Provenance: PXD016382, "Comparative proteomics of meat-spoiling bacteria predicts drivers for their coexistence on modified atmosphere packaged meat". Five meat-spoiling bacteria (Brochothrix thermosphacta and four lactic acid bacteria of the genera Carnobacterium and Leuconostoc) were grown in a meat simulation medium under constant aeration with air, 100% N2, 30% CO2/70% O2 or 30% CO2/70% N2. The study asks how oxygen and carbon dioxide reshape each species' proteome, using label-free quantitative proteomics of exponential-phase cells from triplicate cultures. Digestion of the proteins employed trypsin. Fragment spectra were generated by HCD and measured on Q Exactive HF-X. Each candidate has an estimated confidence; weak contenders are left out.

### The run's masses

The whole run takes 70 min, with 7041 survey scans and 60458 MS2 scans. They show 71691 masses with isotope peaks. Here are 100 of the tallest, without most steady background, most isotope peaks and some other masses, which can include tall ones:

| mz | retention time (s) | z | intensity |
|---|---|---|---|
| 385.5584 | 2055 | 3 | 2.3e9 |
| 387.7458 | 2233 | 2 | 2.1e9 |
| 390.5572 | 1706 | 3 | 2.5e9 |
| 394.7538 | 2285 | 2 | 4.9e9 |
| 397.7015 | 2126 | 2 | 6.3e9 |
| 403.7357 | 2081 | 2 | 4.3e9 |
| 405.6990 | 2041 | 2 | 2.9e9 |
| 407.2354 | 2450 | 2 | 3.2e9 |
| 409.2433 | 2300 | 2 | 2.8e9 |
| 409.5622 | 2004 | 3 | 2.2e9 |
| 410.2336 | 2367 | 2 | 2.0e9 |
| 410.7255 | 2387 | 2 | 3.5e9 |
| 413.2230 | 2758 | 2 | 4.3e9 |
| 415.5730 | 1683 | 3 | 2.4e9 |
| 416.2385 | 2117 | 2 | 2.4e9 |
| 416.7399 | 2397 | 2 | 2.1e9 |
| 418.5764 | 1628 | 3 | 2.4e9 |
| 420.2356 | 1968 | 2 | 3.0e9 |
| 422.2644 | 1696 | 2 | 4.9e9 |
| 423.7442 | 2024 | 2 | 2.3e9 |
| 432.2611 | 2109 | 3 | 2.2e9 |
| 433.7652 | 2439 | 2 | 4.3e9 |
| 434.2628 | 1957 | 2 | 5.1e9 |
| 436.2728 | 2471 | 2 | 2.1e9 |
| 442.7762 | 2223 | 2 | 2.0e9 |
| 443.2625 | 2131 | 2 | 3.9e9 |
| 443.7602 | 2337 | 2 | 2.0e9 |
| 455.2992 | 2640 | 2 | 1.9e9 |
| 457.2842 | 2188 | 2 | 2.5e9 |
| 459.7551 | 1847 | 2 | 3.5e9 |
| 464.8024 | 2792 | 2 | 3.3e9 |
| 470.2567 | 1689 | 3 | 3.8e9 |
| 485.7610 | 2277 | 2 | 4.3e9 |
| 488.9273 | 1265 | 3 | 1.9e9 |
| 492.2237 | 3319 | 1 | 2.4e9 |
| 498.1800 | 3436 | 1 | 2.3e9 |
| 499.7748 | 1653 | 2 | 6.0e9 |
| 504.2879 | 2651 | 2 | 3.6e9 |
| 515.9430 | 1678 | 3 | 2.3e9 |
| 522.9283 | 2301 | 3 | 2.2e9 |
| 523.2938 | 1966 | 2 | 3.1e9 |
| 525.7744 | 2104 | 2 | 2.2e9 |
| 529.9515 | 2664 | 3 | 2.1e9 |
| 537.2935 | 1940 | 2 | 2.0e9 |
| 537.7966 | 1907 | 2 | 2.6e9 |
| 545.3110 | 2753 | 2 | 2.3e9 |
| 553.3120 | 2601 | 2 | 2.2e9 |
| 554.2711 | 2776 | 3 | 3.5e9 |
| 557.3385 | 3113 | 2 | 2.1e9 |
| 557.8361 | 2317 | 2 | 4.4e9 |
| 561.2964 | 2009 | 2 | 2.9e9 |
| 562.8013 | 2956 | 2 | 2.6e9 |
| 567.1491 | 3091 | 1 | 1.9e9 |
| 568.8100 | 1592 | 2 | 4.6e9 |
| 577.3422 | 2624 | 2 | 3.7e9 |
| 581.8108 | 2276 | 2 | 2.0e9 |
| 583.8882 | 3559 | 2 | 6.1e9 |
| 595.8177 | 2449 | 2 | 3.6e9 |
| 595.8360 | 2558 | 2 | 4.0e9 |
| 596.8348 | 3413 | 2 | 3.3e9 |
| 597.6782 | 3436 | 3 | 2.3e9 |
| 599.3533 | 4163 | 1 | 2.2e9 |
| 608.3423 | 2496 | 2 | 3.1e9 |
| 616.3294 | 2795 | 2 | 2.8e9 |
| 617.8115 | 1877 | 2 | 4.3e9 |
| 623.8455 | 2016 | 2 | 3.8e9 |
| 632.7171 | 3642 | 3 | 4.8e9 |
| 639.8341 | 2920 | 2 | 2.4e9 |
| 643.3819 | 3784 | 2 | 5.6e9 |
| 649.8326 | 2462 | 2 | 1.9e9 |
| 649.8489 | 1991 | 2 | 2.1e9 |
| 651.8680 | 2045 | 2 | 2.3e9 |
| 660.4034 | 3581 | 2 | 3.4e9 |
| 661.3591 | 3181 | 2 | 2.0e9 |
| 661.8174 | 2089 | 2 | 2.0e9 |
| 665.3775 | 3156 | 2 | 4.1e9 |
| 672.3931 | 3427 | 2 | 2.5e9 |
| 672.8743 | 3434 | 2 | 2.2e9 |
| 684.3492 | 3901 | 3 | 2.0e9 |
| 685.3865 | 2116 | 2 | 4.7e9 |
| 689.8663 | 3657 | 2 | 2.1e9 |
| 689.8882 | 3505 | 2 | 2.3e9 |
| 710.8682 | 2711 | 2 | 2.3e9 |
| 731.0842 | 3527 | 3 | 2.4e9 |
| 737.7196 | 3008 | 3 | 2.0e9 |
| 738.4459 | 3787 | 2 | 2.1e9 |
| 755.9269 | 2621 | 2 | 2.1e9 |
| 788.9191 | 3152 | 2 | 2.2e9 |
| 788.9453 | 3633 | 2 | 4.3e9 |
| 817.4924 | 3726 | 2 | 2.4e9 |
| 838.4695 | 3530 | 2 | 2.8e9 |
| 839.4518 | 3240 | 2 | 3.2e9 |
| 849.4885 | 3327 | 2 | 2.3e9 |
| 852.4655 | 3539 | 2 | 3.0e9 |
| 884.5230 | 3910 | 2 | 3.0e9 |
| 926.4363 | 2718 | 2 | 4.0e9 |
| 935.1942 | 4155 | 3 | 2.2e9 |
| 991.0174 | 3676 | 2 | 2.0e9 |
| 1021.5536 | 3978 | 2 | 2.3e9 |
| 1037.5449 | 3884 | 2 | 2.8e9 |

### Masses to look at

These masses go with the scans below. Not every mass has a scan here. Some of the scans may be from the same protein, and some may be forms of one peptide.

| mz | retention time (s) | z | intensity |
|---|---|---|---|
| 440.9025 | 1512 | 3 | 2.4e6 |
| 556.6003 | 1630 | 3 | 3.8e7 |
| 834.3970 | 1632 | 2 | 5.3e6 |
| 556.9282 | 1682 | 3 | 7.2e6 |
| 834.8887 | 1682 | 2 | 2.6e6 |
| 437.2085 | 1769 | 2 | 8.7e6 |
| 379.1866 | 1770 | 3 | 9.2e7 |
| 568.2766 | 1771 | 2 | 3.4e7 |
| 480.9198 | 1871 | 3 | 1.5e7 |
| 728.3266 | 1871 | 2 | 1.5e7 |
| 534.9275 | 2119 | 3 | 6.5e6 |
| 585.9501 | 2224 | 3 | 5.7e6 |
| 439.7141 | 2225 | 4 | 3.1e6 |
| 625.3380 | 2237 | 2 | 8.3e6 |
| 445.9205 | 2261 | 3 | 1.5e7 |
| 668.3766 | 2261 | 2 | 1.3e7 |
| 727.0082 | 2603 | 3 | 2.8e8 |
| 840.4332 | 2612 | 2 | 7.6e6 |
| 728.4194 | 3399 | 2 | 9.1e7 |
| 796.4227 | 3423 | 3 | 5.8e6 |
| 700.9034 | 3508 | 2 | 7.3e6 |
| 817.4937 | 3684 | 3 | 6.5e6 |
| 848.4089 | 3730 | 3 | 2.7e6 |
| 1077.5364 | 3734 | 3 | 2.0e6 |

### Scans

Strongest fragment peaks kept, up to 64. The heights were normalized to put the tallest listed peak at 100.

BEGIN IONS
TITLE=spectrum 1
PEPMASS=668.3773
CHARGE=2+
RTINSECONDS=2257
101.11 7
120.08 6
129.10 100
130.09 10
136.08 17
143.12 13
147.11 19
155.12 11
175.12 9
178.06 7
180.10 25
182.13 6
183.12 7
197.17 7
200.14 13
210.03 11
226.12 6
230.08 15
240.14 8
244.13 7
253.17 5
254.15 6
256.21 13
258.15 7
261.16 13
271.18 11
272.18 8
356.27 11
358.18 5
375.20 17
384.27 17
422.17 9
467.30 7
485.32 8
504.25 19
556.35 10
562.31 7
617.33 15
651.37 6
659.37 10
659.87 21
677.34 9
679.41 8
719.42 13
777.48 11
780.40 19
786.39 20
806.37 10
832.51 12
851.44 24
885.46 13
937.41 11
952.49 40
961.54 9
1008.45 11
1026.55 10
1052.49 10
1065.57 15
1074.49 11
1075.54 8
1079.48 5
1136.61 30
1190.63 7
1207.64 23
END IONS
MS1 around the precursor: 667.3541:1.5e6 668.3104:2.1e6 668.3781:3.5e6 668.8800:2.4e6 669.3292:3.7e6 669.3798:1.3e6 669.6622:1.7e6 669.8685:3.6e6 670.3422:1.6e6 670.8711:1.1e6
Peptide candidates: {"KAALTAYIENNK": "99%"}
Fragment ions:
| m/z | ion |
|---|---|
| 147.11 | y1 |
| 261.16 | y2 |
| 375.20 | y3 |
| 504.25 | y4 |
| 617.33 | y5 |
| 780.40 | y6 |
| 851.44 | y7 |
| 952.49 | y8 |
| 1065.57 | y9 |
| 1136.61 | y10 |
| 1207.64 | y11 |
| 200.14 | b2 |
| 271.18 | b3 |
| 384.27 | b4 |
| 485.32 | b5 |
| 556.35 | b6 |
| 719.42 | b7 |
| 832.51 | b8 |
| 961.54 | b9 |
| 129.10 | y1-H2O |
| 130.09 | y1-NH3 |
| 244.13 | y2-NH3 |
| 358.18 | y3-NH3 |
| 182.13 | b2-H2O |
| 183.12 | b2-NH3 |
| 253.17 | b3-H2O |
| 254.15 | b3-NH3 |
| 467.30 | b5-H2O |
| 101.11 | a1 |
| 356.27 | a4 |
| 659.37 | prec-H2O++ |
| 659.87 | prec-NH3++ |
| 136.08 | imm. Y |

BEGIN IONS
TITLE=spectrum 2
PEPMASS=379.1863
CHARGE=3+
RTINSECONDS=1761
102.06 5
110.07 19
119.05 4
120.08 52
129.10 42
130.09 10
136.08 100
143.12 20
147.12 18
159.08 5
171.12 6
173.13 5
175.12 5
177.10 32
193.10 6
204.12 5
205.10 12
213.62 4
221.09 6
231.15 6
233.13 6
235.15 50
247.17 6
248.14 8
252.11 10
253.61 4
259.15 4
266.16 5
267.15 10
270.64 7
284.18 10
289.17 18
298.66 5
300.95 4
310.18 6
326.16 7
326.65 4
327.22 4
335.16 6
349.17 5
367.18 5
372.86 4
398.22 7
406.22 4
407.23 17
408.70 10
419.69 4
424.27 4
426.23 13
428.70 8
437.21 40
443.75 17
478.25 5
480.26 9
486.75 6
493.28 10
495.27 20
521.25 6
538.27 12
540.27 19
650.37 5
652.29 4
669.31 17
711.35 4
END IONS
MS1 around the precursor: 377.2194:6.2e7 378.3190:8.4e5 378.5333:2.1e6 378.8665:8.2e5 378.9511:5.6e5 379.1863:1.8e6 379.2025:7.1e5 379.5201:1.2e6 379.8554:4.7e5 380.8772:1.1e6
Peptide candidates: {"YVGFENHGGR": "99%"}
Fragment ions:
| m/z | ion |
|---|---|
| 175.12 | y1 |
| 289.17 | y3 |
| 426.23 | y4 |
| 213.62 | y4++ |
| 540.27 | y5 |
| 270.64 | y5++ |
| 669.31 | y6 |
| 335.16 | y6++ |
| 408.70 | y7++ |
| 437.21 | y8++ |
| 486.75 | y9++ |
| 205.10 | y4-NH3++ |
| 652.29 | y6-NH3 |
| 326.16 | y6-H2O++ |
| 326.65 | y6-NH3++ |
| 428.70 | y8-NH3++ |
| 235.15 | a2 |
| 252.11 | internal NH |
| 102.06 | imm. E |
| 110.07 | imm. H |
| 120.08 | imm. F |
| 136.08 | imm. Y |
Apparently also in the isolation window: KFFDTPNHK [z=3] - y1 147.12, y2 284.18, y3 398.22, y4 495.27, b4 538.27, y6 711.35

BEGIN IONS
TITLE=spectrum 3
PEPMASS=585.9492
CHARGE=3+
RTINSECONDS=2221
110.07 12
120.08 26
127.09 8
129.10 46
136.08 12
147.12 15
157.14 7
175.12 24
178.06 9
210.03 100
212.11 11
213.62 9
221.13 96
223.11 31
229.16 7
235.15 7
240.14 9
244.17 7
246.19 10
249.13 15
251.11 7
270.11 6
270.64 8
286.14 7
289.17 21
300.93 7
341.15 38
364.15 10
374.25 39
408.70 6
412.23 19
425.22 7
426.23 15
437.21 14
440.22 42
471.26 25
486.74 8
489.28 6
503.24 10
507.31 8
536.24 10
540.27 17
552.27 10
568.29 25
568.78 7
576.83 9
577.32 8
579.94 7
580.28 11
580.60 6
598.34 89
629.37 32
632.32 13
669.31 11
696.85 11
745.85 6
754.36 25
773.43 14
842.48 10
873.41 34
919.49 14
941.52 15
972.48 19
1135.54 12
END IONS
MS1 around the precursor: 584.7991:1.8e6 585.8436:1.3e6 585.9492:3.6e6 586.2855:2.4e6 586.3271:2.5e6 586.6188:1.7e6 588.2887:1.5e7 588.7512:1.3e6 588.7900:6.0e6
Relative to scan 2, the neutral mass is about 620.29 Da heavier. Recurring here: that scan's y4, y4++, y5, y5++, y6, y7++, y8++ and y9++.
Peptide candidates: {"TFDEKYVGFENHGGR": "99%"}
Fragment ions:
| m/z | ion |
|---|---|
| 175.12 | y1 |
| 289.17 | y3 |
| 426.23 | y4 |
| 213.62 | y4++ |
| 540.27 | y5 |
| 270.64 | y5++ |
| 669.31 | y6 |
| 408.70 | y7++ |
| 873.41 | y8 |
| 437.21 | y8++ |
| 972.48 | y9 |
| 486.74 | y9++ |
| 1135.54 | y10 |
| 632.32 | y11++ |
| 696.85 | y12++ |
| 754.36 | y13++ |
| 503.24 | y13+++ |
| 552.27 | y14+++ |
| 249.13 | b2 |
| 364.15 | b3 |
| 745.85 | y13-NH3++ |
| 221.13 | a2 |
| 579.94 | prec-H2O+++ |
| 580.28 | prec-NH3+++ |
| 536.24 | internal DEKY |
| 110.07 | imm. H |
| 120.08 | imm. F |
| 136.08 | imm. Y |

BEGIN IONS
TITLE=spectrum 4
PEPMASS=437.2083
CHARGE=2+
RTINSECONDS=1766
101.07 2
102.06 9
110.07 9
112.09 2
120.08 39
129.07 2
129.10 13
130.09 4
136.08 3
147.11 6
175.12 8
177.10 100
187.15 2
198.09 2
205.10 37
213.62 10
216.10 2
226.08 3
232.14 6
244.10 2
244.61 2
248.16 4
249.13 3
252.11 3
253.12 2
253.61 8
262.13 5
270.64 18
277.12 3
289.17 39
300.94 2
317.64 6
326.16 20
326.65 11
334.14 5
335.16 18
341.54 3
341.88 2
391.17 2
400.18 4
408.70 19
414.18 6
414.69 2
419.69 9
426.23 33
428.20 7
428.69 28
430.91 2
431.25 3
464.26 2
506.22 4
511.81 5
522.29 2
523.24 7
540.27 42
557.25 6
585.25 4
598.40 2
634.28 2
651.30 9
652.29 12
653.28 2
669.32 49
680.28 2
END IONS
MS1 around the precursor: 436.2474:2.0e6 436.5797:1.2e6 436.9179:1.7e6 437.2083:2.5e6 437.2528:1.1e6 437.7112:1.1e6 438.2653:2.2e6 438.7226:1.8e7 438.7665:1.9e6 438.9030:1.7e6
Relative to scan 2, this peptide measures about 262.14 Da lighter. The two peak together, so the shorter may have broken off the longer in the ion source. Shared peaks include scan 2's y3, y4, y4++, y5, y5++, y6, y6++ and y7++.
Peptide candidates: {"GFENHGGR": "99%"}
Fragment ions:
| m/z | ion |
|---|---|
| 175.12 | y1 |
| 232.14 | y2 |
| 289.17 | y3 |
| 426.23 | y4 |
| 213.62 | y4++ |
| 540.27 | y5 |
| 270.64 | y5++ |
| 669.32 | y6 |
| 335.16 | y6++ |
| 408.70 | y7++ |
| 205.10 | b2 |
| 334.14 | b3 |
| 585.25 | b5 |
| 523.24 | y5-NH3 |
| 262.13 | y5-NH3++ |
| 651.30 | y6-H2O |
| 652.29 | y6-NH3 |
| 326.16 | y6-H2O++ |
| 326.65 | y6-NH3++ |
| 400.18 | y7-NH3++ |
| 177.10 | a2 |
| 557.25 | a5 |
| 428.20 | prec-H2O++ |
| 428.69 | prec-NH3++ |
| 216.10 | internal EN-CO |
| 226.08 | internal EN-H2O |
| 244.10 | internal EN |
| 249.13 | internal FE-CO |
| 252.11 | internal NH |
| 277.12 | internal FE |
| 102.06 | imm. E |
| 110.07 | imm. H |
| 112.09 | imm. R-NH3 |
| 120.08 | imm. F |

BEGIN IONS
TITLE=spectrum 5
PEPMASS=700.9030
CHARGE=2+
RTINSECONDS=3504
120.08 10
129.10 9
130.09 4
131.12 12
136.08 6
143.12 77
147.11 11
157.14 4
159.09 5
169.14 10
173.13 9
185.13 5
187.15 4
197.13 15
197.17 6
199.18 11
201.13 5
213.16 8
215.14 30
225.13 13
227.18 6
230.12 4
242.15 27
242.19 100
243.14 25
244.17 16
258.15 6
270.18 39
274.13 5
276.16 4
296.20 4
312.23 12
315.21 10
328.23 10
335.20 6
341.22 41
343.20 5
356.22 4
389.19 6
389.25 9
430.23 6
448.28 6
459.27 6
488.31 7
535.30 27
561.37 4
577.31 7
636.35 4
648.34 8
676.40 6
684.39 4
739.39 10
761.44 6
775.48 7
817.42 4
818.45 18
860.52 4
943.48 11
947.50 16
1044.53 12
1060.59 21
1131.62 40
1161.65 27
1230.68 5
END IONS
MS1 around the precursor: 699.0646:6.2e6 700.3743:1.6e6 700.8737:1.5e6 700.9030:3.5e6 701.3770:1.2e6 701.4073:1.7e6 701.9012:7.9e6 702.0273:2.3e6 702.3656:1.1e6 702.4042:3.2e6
Peptide candidates: not identified

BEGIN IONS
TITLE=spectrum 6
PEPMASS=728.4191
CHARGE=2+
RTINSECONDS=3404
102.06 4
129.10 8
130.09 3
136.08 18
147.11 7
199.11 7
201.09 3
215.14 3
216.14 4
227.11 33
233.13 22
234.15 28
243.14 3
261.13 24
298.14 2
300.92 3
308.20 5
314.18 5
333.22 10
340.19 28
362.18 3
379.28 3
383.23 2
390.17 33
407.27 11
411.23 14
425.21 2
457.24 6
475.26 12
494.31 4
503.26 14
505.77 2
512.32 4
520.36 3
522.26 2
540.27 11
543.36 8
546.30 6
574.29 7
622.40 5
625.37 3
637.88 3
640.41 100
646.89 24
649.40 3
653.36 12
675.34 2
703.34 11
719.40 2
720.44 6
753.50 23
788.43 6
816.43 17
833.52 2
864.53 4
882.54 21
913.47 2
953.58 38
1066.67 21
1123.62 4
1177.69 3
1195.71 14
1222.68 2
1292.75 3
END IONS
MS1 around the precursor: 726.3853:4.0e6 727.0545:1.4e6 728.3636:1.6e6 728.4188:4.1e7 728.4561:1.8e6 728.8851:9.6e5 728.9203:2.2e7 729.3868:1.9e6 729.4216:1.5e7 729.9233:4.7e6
Peptide candidates: {"YPELAELPPLVSK": "99%"}
Fragment ions:
| m/z | ion |
|---|---|
| 147.11 | y1 |
| 234.15 | y2 |
| 333.22 | y3 |
| 543.36 | y5 |
| 640.41 | y6 |
| 753.50 | y7 |
| 882.54 | y8 |
| 953.58 | y9 |
| 1066.67 | y10 |
| 1195.71 | y11 |
| 1292.75 | y12 |
| 646.89 | y12++ |
| 261.13 | b2 |
| 390.17 | b3 |
| 503.26 | b4 |
| 574.29 | b5 |
| 703.34 | b6 |
| 816.43 | b7 |
| 913.47 | b8 |
| 1123.62 | b10 |
| 1222.68 | b11 |
| 129.10 | y1-H2O |
| 130.09 | y1-NH3 |
| 216.14 | y2-H2O |
| 622.40 | y6-H2O |
| 864.53 | y8-H2O |
| 1177.69 | y11-H2O |
| 637.88 | y12-H2O++ |
| 233.13 | a2 |
| 362.18 | a3 |
| 475.26 | a4 |
| 546.30 | a5 |
| 675.34 | a6 |
| 788.43 | a7 |
| 199.11 | internal PE-CO |
| 201.09 | internal AE |
| 215.14 | internal EL-CO |
| 227.11 | internal PE |
| 243.14 | internal EL |
| 308.20 | internal LPP |
| 314.18 | internal ELA |
| 340.19 | internal PEL |
| 407.27 | internal PPLV |
| 411.23 | internal PELA |
| 540.27 | internal PELAE |
| 653.36 | internal PELAEL |
| 102.06 | imm. E |
| 136.08 | imm. Y |

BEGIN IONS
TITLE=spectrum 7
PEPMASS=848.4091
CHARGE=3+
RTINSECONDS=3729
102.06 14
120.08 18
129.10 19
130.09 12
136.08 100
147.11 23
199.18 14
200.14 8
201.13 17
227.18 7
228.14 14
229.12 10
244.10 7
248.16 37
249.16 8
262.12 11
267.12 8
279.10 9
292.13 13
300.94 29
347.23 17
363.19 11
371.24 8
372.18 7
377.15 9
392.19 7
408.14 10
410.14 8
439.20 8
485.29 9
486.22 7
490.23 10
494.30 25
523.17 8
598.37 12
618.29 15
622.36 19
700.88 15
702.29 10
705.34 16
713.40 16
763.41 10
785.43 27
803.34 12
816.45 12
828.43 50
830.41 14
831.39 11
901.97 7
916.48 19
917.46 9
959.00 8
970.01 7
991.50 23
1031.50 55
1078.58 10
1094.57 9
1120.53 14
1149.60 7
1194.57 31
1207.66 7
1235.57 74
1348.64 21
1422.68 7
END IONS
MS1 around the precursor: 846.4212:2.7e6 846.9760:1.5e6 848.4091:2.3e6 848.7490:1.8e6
Peptide candidates: no confident match

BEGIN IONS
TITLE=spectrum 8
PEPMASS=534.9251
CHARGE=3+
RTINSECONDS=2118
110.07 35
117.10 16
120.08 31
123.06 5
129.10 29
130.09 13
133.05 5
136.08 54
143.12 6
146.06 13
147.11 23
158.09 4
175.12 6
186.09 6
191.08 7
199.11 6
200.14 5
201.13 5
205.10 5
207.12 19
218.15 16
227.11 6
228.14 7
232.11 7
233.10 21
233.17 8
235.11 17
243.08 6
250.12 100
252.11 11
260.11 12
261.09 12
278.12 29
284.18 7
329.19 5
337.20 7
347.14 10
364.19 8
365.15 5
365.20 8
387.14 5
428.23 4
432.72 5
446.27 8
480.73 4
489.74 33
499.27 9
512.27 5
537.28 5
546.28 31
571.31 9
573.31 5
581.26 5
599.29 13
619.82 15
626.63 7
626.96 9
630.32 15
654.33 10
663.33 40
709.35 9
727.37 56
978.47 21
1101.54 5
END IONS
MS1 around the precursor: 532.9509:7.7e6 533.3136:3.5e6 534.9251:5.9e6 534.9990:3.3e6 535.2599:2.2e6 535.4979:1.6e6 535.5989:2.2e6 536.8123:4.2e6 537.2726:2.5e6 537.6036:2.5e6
Peptide candidates: {"NYSFIGGHPMAGSHK": "90%"}
Fragment ions:
| m/z | ion |
|---|---|
| 147.11 | y1 |
| 284.18 | y2 |
| 428.23 | y4 |
| 499.27 | y5 |
| 727.37 | y7 |
| 364.19 | y7++ |
| 432.72 | y8++ |
| 978.47 | y10 |
| 489.74 | y10++ |
| 546.28 | y11++ |
| 619.82 | y12++ |
| 663.33 | y13++ |
| 278.12 | b2 |
| 365.15 | b3 |
| 129.10 | y1-H2O |
| 130.09 | y1-NH3 |
| 709.35 | y7-H2O |
| 537.28 | y11-H2O++ |
| 654.33 | y13-H2O++ |
| 260.11 | b2-H2O |
| 261.09 | b2-NH3 |
| 347.14 | b3-H2O |
| 250.12 | a2 |
| 207.12 | internal SF-CO |
| 228.14 | internal IGG |
| 235.11 | internal SF |
| 252.11 | internal GGH |
| 365.20 | internal IGGH |
| 110.07 | imm. H |
| 120.08 | imm. F |
| 136.08 | imm. Y |

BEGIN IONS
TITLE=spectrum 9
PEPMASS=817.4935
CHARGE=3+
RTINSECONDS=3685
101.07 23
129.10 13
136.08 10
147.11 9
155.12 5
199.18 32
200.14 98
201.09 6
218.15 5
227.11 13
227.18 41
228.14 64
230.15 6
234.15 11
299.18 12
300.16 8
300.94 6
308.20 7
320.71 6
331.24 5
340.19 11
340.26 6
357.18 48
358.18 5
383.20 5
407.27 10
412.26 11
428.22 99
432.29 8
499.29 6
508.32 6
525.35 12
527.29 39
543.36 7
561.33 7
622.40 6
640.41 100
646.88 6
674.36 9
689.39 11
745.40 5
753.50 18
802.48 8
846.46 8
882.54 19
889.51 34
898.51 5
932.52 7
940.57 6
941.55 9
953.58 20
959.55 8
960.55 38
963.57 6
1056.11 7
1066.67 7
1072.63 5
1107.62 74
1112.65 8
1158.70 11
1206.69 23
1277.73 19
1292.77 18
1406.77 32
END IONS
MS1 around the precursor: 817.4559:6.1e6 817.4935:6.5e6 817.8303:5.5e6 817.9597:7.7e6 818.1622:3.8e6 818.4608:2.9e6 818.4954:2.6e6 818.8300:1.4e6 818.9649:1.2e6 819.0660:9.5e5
Compared with scan 6, the neutral mass is about 994.64 Da heavier. The peaks in common include scan 6's y5, y6, y7, y8, y9, y10, y12 and y12++.
Peptide candidates: {"LLLNALQTKYPELAELPPLVSK": "99%"}
Fragment ions:
| m/z | ion |
|---|---|
| 147.11 | y1 |
| 234.15 | y2 |
| 543.36 | y5 |
| 640.41 | y6 |
| 320.71 | y6++ |
| 753.50 | y7 |
| 882.54 | y8 |
| 953.58 | y9 |
| 1066.67 | y10 |
| 1292.77 | y12 |
| 646.88 | y12++ |
| 963.57 | y17++ |
| 1056.11 | y19++ |
| 1112.65 | y20++ |
| 227.18 | b2 |
| 340.26 | b3 |
| 525.35 | b5 |
| 1158.70 | b10 |
| 129.10 | y1-H2O |
| 622.40 | y6-H2O |
| 898.51 | y16-NH3++ |
| 508.32 | b5-NH3 |
| 199.18 | a2 |
| 299.18 | internal LNA |
| 308.20 | internal LPP |
| 340.19 | internal PEL |
| 407.27 | internal PPLV |
| 412.26 | internal LLNA |
| 101.07 | imm. Q |
| 136.08 | imm. Y |

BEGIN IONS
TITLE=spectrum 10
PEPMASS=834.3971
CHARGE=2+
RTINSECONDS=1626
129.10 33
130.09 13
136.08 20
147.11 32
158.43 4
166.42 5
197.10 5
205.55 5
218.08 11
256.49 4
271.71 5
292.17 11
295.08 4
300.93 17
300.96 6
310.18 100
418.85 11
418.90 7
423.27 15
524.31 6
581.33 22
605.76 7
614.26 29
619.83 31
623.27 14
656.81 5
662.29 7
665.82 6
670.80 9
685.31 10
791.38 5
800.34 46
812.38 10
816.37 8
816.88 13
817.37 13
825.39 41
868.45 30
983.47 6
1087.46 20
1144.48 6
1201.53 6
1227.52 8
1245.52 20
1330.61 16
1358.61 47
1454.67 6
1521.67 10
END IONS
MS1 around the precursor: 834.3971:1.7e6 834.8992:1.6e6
Peptide candidates: {"GRGNNGEDGTEGTIYK": "99%"}
Fragment ions:
| m/z | ion |
|---|---|
| 147.11 | y1 |
| 310.18 | y2 |
| 423.27 | y3 |
| 524.31 | y4 |
| 581.33 | y5 |
| 868.45 | y8 |
| 983.47 | y9 |
| 1454.67 | y14 |
| 685.31 | b7 |
| 800.34 | b8 |
| 1087.46 | b11 |
| 1144.48 | b12 |
| 1245.52 | b13 |
| 623.27 | b13++ |
| 1358.61 | b14 |
| 1521.67 | b15 |
| 129.10 | y1-H2O |
| 130.09 | y1-NH3 |
| 292.17 | y2-H2O |
| 197.10 | b2-NH3 |
| 1227.52 | b13-H2O |
| 614.26 | b13-H2O++ |
| 670.80 | b14-H2O++ |
| 1330.61 | a14 |
| 825.39 | prec-H2O++ |
| 136.08 | imm. Y |

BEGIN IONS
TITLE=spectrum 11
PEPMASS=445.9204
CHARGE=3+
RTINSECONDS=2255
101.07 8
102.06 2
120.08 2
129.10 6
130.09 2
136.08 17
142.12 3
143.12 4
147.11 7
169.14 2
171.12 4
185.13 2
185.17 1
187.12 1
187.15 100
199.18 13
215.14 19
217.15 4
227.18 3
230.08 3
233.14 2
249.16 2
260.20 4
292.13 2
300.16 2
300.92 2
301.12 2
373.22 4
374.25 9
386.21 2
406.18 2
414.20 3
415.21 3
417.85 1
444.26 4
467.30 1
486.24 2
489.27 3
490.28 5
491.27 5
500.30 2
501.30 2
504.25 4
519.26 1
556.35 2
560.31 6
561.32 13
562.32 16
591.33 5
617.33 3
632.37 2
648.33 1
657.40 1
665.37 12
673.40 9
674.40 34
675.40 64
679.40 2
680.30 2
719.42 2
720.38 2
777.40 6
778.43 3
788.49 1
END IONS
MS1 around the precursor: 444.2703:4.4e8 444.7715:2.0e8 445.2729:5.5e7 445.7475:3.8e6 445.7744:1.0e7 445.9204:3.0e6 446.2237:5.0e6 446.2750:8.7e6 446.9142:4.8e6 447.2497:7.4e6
The same neutral mass as scan 1, in a different charge state and at about the same time. Recurring here: that scan's b6, b7, y1, y4 and y5.
Peptide candidates: {"KAALTAYIENNK": "90%"}
Fragment ions:
| m/z | ion |
|---|---|
| 147.11 | y1 |
| 504.25 | y4 |
| 617.33 | y5 |
| 556.35 | b6 |
| 719.42 | b7 |
| 129.10 | y1-H2O |
| 130.09 | y1-NH3 |
| 486.24 | y4-H2O |
| 467.30 | b5-H2O |
| 102.06 | imm. E |
| 136.08 | imm. Y |

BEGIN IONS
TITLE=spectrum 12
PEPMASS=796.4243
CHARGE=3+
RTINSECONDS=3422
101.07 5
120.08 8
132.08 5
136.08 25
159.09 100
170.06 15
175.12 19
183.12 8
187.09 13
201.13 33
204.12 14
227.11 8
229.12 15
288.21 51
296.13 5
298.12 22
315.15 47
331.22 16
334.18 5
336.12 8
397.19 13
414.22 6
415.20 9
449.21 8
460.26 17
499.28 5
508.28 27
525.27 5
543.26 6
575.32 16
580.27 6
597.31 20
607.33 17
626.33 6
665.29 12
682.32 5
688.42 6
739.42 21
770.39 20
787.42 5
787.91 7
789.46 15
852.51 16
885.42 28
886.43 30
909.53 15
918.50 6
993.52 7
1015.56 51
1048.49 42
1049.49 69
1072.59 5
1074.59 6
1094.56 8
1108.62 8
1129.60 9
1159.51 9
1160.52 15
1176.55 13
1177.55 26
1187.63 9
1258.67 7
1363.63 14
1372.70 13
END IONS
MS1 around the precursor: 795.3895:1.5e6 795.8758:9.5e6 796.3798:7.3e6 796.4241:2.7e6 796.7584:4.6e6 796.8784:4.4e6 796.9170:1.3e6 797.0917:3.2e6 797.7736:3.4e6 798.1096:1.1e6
Peptide candidates: {"GRPDVTILGYDANPETLSEALR": "99%"}
Fragment ions:
| m/z | ion |
|---|---|
| 175.12 | y1 |
| 288.21 | y2 |
| 575.32 | y5 |
| 789.46 | y7 |
| 918.50 | y8 |
| 1015.56 | y9 |
| 508.28 | y9++ |
| 1129.60 | y10 |
| 626.33 | b6 |
| 739.42 | b7 |
| 852.51 | b8 |
| 909.53 | b9 |
| 1072.59 | b10 |
| 1187.63 | b11 |
| 1258.67 | b12 |
| 1372.70 | b13 |
| 499.28 | y9-H2O++ |
| 334.18 | internal LGY |
| 336.12 | internal GYD |
| 449.21 | internal LGYD |
| 136.08 | imm. Y |
Apparently also in the isolation window: EVWQYDYFGDLR [z=2] - b2 229.12, b3 415.20, y4 460.26, b4 543.26, y5 607.33, y6 770.39, y7 885.42, y8 1048.49, y9 1176.55

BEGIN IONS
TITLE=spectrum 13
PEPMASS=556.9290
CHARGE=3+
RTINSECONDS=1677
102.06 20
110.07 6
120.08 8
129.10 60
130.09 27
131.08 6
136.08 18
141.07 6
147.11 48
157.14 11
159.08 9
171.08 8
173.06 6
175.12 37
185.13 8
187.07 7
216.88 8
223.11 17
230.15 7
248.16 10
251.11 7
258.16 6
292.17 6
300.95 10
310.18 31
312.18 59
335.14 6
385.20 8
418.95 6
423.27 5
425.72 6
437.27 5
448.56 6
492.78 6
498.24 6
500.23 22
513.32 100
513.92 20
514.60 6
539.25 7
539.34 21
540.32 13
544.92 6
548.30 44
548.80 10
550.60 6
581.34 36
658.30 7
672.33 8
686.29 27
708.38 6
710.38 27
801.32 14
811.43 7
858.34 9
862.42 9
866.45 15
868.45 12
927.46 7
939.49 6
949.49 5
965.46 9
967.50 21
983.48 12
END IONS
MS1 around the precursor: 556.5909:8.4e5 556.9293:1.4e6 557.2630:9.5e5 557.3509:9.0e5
Relative to scan 10, the neutral mass is about 0.99 Da heavier. Recurring here: scan 10's y1, y2, y3, y5, y8 and y9. Shifted by that mass: scan 10's b7 to 686.29, b8 to 801.32.
Peptide candidates: {"GRGNN(+0.98)GEDGTEGTIYK": "95%"}
Fragment ions:
| m/z | ion |
|---|---|
| 147.11 | y1 |
| 310.18 | y2 |
| 423.27 | y3 |
| 581.34 | y5 |
| 710.38 | y6 |
| 811.43 | y7 |
| 868.45 | y8 |
| 983.48 | y9 |
| 136.08 | b3++ |
| 385.20 | b4 |
| 500.23 | b5 |
| 686.29 | b7 |
| 801.32 | b8 |
| 858.34 | b9 |
| 129.10 | y1-H2O |
| 130.09 | y1-NH3 |
| 292.17 | y2-H2O |
| 425.72 | y8-H2O++ |
| 965.46 | y9-H2O |
| 335.14 | b7-NH3++ |
| 658.30 | a7 |
| 102.06 | imm. E |

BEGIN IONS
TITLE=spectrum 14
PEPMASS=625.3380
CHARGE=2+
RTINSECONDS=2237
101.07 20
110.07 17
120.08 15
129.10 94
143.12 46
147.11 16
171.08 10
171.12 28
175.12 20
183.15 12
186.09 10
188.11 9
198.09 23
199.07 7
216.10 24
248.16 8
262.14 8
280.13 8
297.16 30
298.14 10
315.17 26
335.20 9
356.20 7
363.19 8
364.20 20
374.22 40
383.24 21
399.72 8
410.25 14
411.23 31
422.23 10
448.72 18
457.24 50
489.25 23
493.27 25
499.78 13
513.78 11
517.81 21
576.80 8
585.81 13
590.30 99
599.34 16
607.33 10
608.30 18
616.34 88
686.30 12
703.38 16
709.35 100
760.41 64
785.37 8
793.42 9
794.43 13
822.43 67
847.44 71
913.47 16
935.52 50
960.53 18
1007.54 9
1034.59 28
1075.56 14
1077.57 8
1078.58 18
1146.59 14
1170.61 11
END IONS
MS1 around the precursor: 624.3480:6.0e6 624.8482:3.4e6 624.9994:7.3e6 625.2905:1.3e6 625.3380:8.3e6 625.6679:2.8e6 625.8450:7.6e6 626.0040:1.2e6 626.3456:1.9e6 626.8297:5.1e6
Peptide candidates: {"QSVLITDASSTK": "90%"}
Fragment ions:
| m/z | ion |
|---|---|
| 147.11 | y1 |
| 248.16 | y2 |
| 335.20 | y3 |
| 422.23 | y4 |
| 493.27 | y5 |
| 608.30 | y6 |
| 709.35 | y7 |
| 822.43 | y8 |
| 935.52 | y9 |
| 1034.59 | y10 |
| 216.10 | b2 |
| 315.17 | b3 |
| 129.10 | y1-H2O |
| 198.09 | b2-H2O |
| 199.07 | b2-NH3 |
| 297.16 | b3-H2O |
| 298.14 | b3-NH3 |
| 410.25 | b4-H2O |
| 411.23 | b4-NH3 |
| 101.07 | a1 |
| 188.11 | a2 |
| 616.34 | prec-H2O++ |

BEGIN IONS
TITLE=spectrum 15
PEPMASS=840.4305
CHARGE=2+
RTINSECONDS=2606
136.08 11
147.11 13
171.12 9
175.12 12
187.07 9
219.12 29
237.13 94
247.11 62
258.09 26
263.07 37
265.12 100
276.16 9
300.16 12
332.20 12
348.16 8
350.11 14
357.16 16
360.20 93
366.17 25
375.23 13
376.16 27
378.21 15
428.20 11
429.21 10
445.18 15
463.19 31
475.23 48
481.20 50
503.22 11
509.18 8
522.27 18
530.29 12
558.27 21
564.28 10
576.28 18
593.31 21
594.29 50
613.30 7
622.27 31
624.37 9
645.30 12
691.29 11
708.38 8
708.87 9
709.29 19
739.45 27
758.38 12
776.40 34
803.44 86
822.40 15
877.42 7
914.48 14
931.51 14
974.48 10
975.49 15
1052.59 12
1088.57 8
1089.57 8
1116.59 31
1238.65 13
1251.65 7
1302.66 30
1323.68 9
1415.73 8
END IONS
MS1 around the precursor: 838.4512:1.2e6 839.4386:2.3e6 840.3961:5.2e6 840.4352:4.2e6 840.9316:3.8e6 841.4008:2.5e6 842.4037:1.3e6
Peptide candidates: {"TYLGEGQQPLAM(+15.99)VEK": "99%"}
Fragment ions:
| m/z | ion |
|---|---|
| 147.11 | y1 |
| 276.16 | y2 |
| 375.23 | y3 |
| 522.27 | y4 |
| 593.31 | y5 |
| 803.44 | y7 |
| 931.51 | y8 |
| 530.29 | y9++ |
| 1116.59 | y10 |
| 1302.66 | y12 |
| 1415.73 | y13 |
| 708.38 | y13++ |
| 265.12 | b2 |
| 378.21 | b3 |
| 564.28 | b5 |
| 877.42 | b8 |
| 576.28 | y5-NH3 |
| 739.45 | y7-CH4SO |
| 914.48 | y8-NH3 |
| 1052.59 | y10-CH4SO |
| 1238.65 | y12-CH4SO |
| 247.11 | b2-H2O |
| 360.20 | b3-H2O |
| 237.13 | a2 |
| 300.16 | internal LGE |
| 376.16 | internal M(+15.99)VE |
| 136.08 | imm. Y |
| 708.87 | y13++ isotope |

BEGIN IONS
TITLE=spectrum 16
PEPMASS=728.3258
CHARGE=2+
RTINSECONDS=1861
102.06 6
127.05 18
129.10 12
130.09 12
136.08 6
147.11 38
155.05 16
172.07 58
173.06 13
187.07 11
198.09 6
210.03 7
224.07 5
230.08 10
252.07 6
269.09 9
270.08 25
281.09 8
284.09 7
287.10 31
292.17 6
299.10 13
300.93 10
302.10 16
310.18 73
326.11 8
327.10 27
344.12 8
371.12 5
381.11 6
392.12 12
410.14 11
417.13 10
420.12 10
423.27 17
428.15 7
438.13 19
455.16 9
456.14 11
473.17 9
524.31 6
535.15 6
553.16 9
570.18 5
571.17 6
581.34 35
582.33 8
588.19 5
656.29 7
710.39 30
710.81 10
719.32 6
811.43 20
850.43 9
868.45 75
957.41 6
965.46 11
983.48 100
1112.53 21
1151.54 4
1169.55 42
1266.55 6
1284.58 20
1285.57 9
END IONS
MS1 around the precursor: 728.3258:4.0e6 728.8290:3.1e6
Compared with scan 13, this peptide measures about 213.13 Da lighter. Recurring here: scan 13's y1, y2, y3, y5, y6, y7, y8 and y9. Moved by the same mass: scan 13's b4 to 172.07 (b2 here), b5 to 287.10 (b3 here), b7 to 473.17 (b5 here), b8 to 588.19 (b6 here).
Peptide candidates: {"GNN(+0.98)GEDGTEGTIYK": "98%"}
Fragment ions:
| m/z | ion |
|---|---|
| 147.11 | y1 |
| 310.18 | y2 |
| 423.27 | y3 |
| 524.31 | y4 |
| 581.34 | y5 |
| 710.39 | y6 |
| 811.43 | y7 |
| 868.45 | y8 |
| 983.48 | y9 |
| 1112.53 | y10 |
| 1169.55 | y11 |
| 1284.58 | y12 |
| 172.07 | b2 |
| 287.10 | b3 |
| 344.12 | b4 |
| 473.17 | b5 |
| 588.19 | b6 |
| 129.10 | y1-H2O |
| 130.09 | y1-NH3 |
| 292.17 | y2-H2O |
| 965.46 | y9-H2O |
| 1151.54 | y11-H2O |
| 155.05 | b2-NH3 |
| 269.09 | b3-H2O |
| 270.08 | b3-NH3 |
| 326.11 | b4-H2O |
| 327.10 | b4-NH3 |
| 455.16 | b5-H2O |
| 456.14 | b5-NH3 |
| 570.18 | b6-H2O |
| 571.17 | b6-NH3 |
| 719.32 | prec-H2O++ |
| 173.06 | internal N(+0.98)G |
| 187.07 | internal GE |
| 230.08 | internal NN(+0.98) |
| 284.09 | internal N(+0.98)GE-H2O |
| 302.10 | internal N(+0.98)GE |
| 417.13 | internal N(+0.98)GED |
| 102.06 | imm. E |
| 136.08 | imm. Y |

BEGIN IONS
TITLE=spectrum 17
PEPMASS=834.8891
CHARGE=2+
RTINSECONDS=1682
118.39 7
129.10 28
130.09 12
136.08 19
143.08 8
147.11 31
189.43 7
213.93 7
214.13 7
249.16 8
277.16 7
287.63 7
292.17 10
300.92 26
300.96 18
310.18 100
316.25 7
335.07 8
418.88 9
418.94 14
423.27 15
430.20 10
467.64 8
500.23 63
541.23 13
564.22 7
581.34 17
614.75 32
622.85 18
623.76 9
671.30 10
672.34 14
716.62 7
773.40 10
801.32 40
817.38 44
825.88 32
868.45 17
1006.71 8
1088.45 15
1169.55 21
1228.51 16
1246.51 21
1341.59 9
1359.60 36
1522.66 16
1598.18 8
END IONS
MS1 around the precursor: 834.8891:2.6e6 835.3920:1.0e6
The same neutral mass as scan 13, at another charge and at about the same time. The peaks in common include scan 13's b5, b8, y1, y2, y3, y5 and y8.
Peptide candidates: {"GRGNN(+0.98)GEDGTEGTIYK": "90%"}
Fragment ions:
| m/z | ion |
|---|---|
| 147.11 | y1 |
| 310.18 | y2 |
| 423.27 | y3 |
| 581.34 | y5 |
| 868.45 | y8 |
| 1169.55 | y11 |
| 214.13 | b2 |
| 500.23 | b5 |
| 801.32 | b8 |
| 1088.45 | b11 |
| 1246.51 | b13 |
| 623.76 | b13++ |
| 1359.60 | b14 |
| 1522.66 | b15 |
| 129.10 | y1-H2O |
| 130.09 | y1-NH3 |
| 292.17 | y2-H2O |
| 1228.51 | b13-H2O |
| 614.75 | b13-H2O++ |
| 1341.59 | b14-H2O |
| 671.30 | b14-H2O++ |
| 825.88 | prec-H2O++ |
| 249.16 | internal IY-CO |
| 277.16 | internal IY |
| 136.08 | imm. Y |

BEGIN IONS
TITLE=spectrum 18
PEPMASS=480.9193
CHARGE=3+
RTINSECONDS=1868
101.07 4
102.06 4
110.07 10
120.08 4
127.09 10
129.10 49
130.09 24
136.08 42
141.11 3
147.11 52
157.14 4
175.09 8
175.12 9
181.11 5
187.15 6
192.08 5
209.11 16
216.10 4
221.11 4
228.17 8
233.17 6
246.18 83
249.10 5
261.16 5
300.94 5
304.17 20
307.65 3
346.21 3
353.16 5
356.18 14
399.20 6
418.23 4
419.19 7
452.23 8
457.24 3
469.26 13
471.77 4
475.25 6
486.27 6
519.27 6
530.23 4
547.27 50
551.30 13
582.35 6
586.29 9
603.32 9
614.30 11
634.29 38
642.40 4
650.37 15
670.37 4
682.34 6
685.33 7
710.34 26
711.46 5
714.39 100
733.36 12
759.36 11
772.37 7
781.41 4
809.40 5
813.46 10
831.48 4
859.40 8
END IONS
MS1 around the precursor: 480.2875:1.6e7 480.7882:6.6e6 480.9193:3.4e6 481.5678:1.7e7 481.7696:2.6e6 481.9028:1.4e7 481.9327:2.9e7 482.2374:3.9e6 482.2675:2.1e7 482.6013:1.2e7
Peptide candidates: {"AHFLISSASQHDK": "99%"}
Fragment ions:
| m/z | ion |
|---|---|
| 147.11 | y1 |
| 399.20 | y3 |
| 614.30 | y5 |
| 307.65 | y5++ |
| 685.33 | y6 |
| 772.37 | y7 |
| 859.40 | y8 |
| 209.11 | b2 |
| 356.18 | b3 |
| 469.26 | b4 |
| 582.35 | b5 |
| 129.10 | y1-H2O |
| 130.09 | y1-NH3 |
| 181.11 | a2 |
| 353.16 | internal SQH |
| 101.07 | imm. Q |
| 110.07 | imm. H |
| 120.08 | imm. F |

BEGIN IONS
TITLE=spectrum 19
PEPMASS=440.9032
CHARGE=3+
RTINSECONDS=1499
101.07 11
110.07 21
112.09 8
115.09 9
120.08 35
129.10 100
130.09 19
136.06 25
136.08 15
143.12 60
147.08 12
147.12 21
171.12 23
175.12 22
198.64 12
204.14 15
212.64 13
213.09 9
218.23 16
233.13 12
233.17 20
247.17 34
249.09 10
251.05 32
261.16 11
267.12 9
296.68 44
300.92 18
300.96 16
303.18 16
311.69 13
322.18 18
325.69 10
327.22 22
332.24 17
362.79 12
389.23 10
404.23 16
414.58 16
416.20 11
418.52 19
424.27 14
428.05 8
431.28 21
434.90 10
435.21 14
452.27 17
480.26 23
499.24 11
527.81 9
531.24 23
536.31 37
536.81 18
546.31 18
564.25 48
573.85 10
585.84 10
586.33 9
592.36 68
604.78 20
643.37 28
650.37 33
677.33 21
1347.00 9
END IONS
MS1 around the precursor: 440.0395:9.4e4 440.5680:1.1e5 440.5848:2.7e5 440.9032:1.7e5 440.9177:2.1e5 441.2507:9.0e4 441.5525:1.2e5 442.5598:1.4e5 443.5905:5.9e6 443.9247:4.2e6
Peptide candidates: {"YRDELPDKQR as its M+1 isotope": "90%"}
Fragment ions:
| m/z | ion |
|---|---|
| 175.12 | y1 |
| 303.18 | y2 |
| 431.28 | y3 |
| 546.31 | y4 |
| 643.37 | y5 |
| 322.18 | y5++ |
| 564.25 | b4 |
| 677.33 | b5 |
| 101.07 | imm. Q |
| 112.09 | imm. R-NH3 |
| 136.08 | imm. Y |

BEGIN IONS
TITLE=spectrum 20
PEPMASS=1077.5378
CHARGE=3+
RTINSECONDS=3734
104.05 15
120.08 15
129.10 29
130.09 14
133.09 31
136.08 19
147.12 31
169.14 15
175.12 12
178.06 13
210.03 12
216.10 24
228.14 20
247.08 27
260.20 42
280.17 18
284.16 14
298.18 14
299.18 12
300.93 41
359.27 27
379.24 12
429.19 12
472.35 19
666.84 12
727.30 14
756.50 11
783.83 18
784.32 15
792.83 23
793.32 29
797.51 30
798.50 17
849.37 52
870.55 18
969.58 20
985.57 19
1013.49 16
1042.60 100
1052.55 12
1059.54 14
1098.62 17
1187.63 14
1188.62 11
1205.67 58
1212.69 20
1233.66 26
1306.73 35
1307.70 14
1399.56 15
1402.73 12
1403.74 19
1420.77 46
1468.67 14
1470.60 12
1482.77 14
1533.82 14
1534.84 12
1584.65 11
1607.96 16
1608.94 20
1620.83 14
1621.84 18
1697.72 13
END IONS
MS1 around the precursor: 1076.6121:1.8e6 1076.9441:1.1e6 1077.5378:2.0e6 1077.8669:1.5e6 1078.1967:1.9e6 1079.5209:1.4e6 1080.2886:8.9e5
Peptide candidates: {"MDMSLTM(+15.99)C(+57.02)HLYANLLNTYGDNGNLLVLK": "65%", "MDM(+15.99)SLTMC(+57.02)HLYANLLNTYGDNGNLLVLK": "35%"}
Positional isomers that this scan does not fully resolve.
Fragment ions, assuming the first:
| m/z | ion |
|---|---|
| 147.12 | y1 |
| 260.20 | y2 |
| 359.27 | y3 |
| 472.35 | y4 |
| 756.50 | y7 |
| 870.55 | y8 |
| 985.57 | y9 |
| 1042.60 | y10 |
| 1205.67 | y11 |
| 1306.73 | y12 |
| 1420.77 | y13 |
| 1533.82 | y14 |
| 247.08 | b2 |
| 1399.56 | b11 |
| 1470.60 | b12 |
| 1584.65 | b13 |
| 792.83 | b13++ |
| 1697.72 | b14 |
| 849.37 | b14++ |
| 129.10 | y1-H2O |
| 130.09 | y1-NH3 |
| 1187.63 | y11-H2O |
| 1188.62 | y11-NH3 |
| 1402.73 | y13-H2O |
| 1403.74 | y13-NH3 |
| 783.83 | b13-H2O++ |
| 784.32 | b13-NH3++ |
| 216.10 | internal NT |
| 228.14 | internal NL |
| 299.18 | internal ANL |
| 104.05 | imm. M |
| 136.08 | imm. Y |

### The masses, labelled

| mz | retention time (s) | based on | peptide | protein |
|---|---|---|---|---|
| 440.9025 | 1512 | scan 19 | YRDELPDKQR as its M+1 isotope | Prephenate dehydrogenase (A0A1D2LAR4) |
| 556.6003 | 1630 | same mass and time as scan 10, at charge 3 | GRGNNGEDGTEGTIYK | gatD |
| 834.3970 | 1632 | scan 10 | GRGNNGEDGTEGTIYK | gatD |
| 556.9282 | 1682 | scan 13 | GRGNN(+0.98)GEDGTEGTIYK | gatD |
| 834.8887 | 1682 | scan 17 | GRGNN(+0.98)GEDGTEGTIYK | gatD |
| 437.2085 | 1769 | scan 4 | GFENHGGR | gatD |
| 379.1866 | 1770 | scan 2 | YVGFENHGGR | gatD |
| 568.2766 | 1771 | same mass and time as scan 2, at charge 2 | YVGFENHGGR | gatD |
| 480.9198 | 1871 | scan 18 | AHFLISSASQHDK | Prephenate dehydrogenase (A0A1D2LAR4) |
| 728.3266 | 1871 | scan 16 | GNN(+0.98)GEDGTEGTIYK | gatD |
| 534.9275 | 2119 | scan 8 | NYSFIGGHPMAGSHK | Prephenate dehydrogenase (A0A1D2LAR4) |
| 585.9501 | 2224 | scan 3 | TFDEKYVGFENHGGR | gatD |
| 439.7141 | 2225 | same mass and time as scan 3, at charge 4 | TFDEKYVGFENHGGR | gatD |
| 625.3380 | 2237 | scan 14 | QSVLITDASSTK | Prephenate dehydrogenase (A0A1D2LAR4) |
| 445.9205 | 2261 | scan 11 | KAALTAYIENNK | gatD |
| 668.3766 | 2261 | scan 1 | KAALTAYIENNK | gatD |
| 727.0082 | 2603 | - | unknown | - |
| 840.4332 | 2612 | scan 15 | TYLGEGQQPLAM(+15.99)VEK | gatD |
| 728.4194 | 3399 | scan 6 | YPELAELPPLVSK | gatD |
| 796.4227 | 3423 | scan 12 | GRPDVTILGYDANPETLSEALR | Prephenate dehydrogenase (A0A1D2LAR4) |
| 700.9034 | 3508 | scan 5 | unknown | - |
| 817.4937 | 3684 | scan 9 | LLLNALQTKYPELAELPPLVSK | gatD |
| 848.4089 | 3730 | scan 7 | unknown | - |
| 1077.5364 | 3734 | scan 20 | MDMSLTM(+15.99)C(+57.02)HLYANLLNTYGDNGNLLVLK (site uncertain) | gatD |

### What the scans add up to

- Scans 1, 2, 3, 4, 6, 9, 10, 11, 13, 15, 16, 17 and 20: 10 peptides of Lipid II isoglutaminyl synthase (glutamine-hydrolyzing) subunit GatD (gatD, A0A2X0RZ09). These scans cover residues 1-28, 78-89, 140-185 and 207-228 of its 246 residues.
- Scans 8, 12, 14, 18 and 19: 5 peptides of Prephenate dehydrogenase (CNY62_09865, A0A1D2LAR4). These scans cover residues 24-45, 89-100, 114-128, 169-181 and 280-289 of its 368 residues.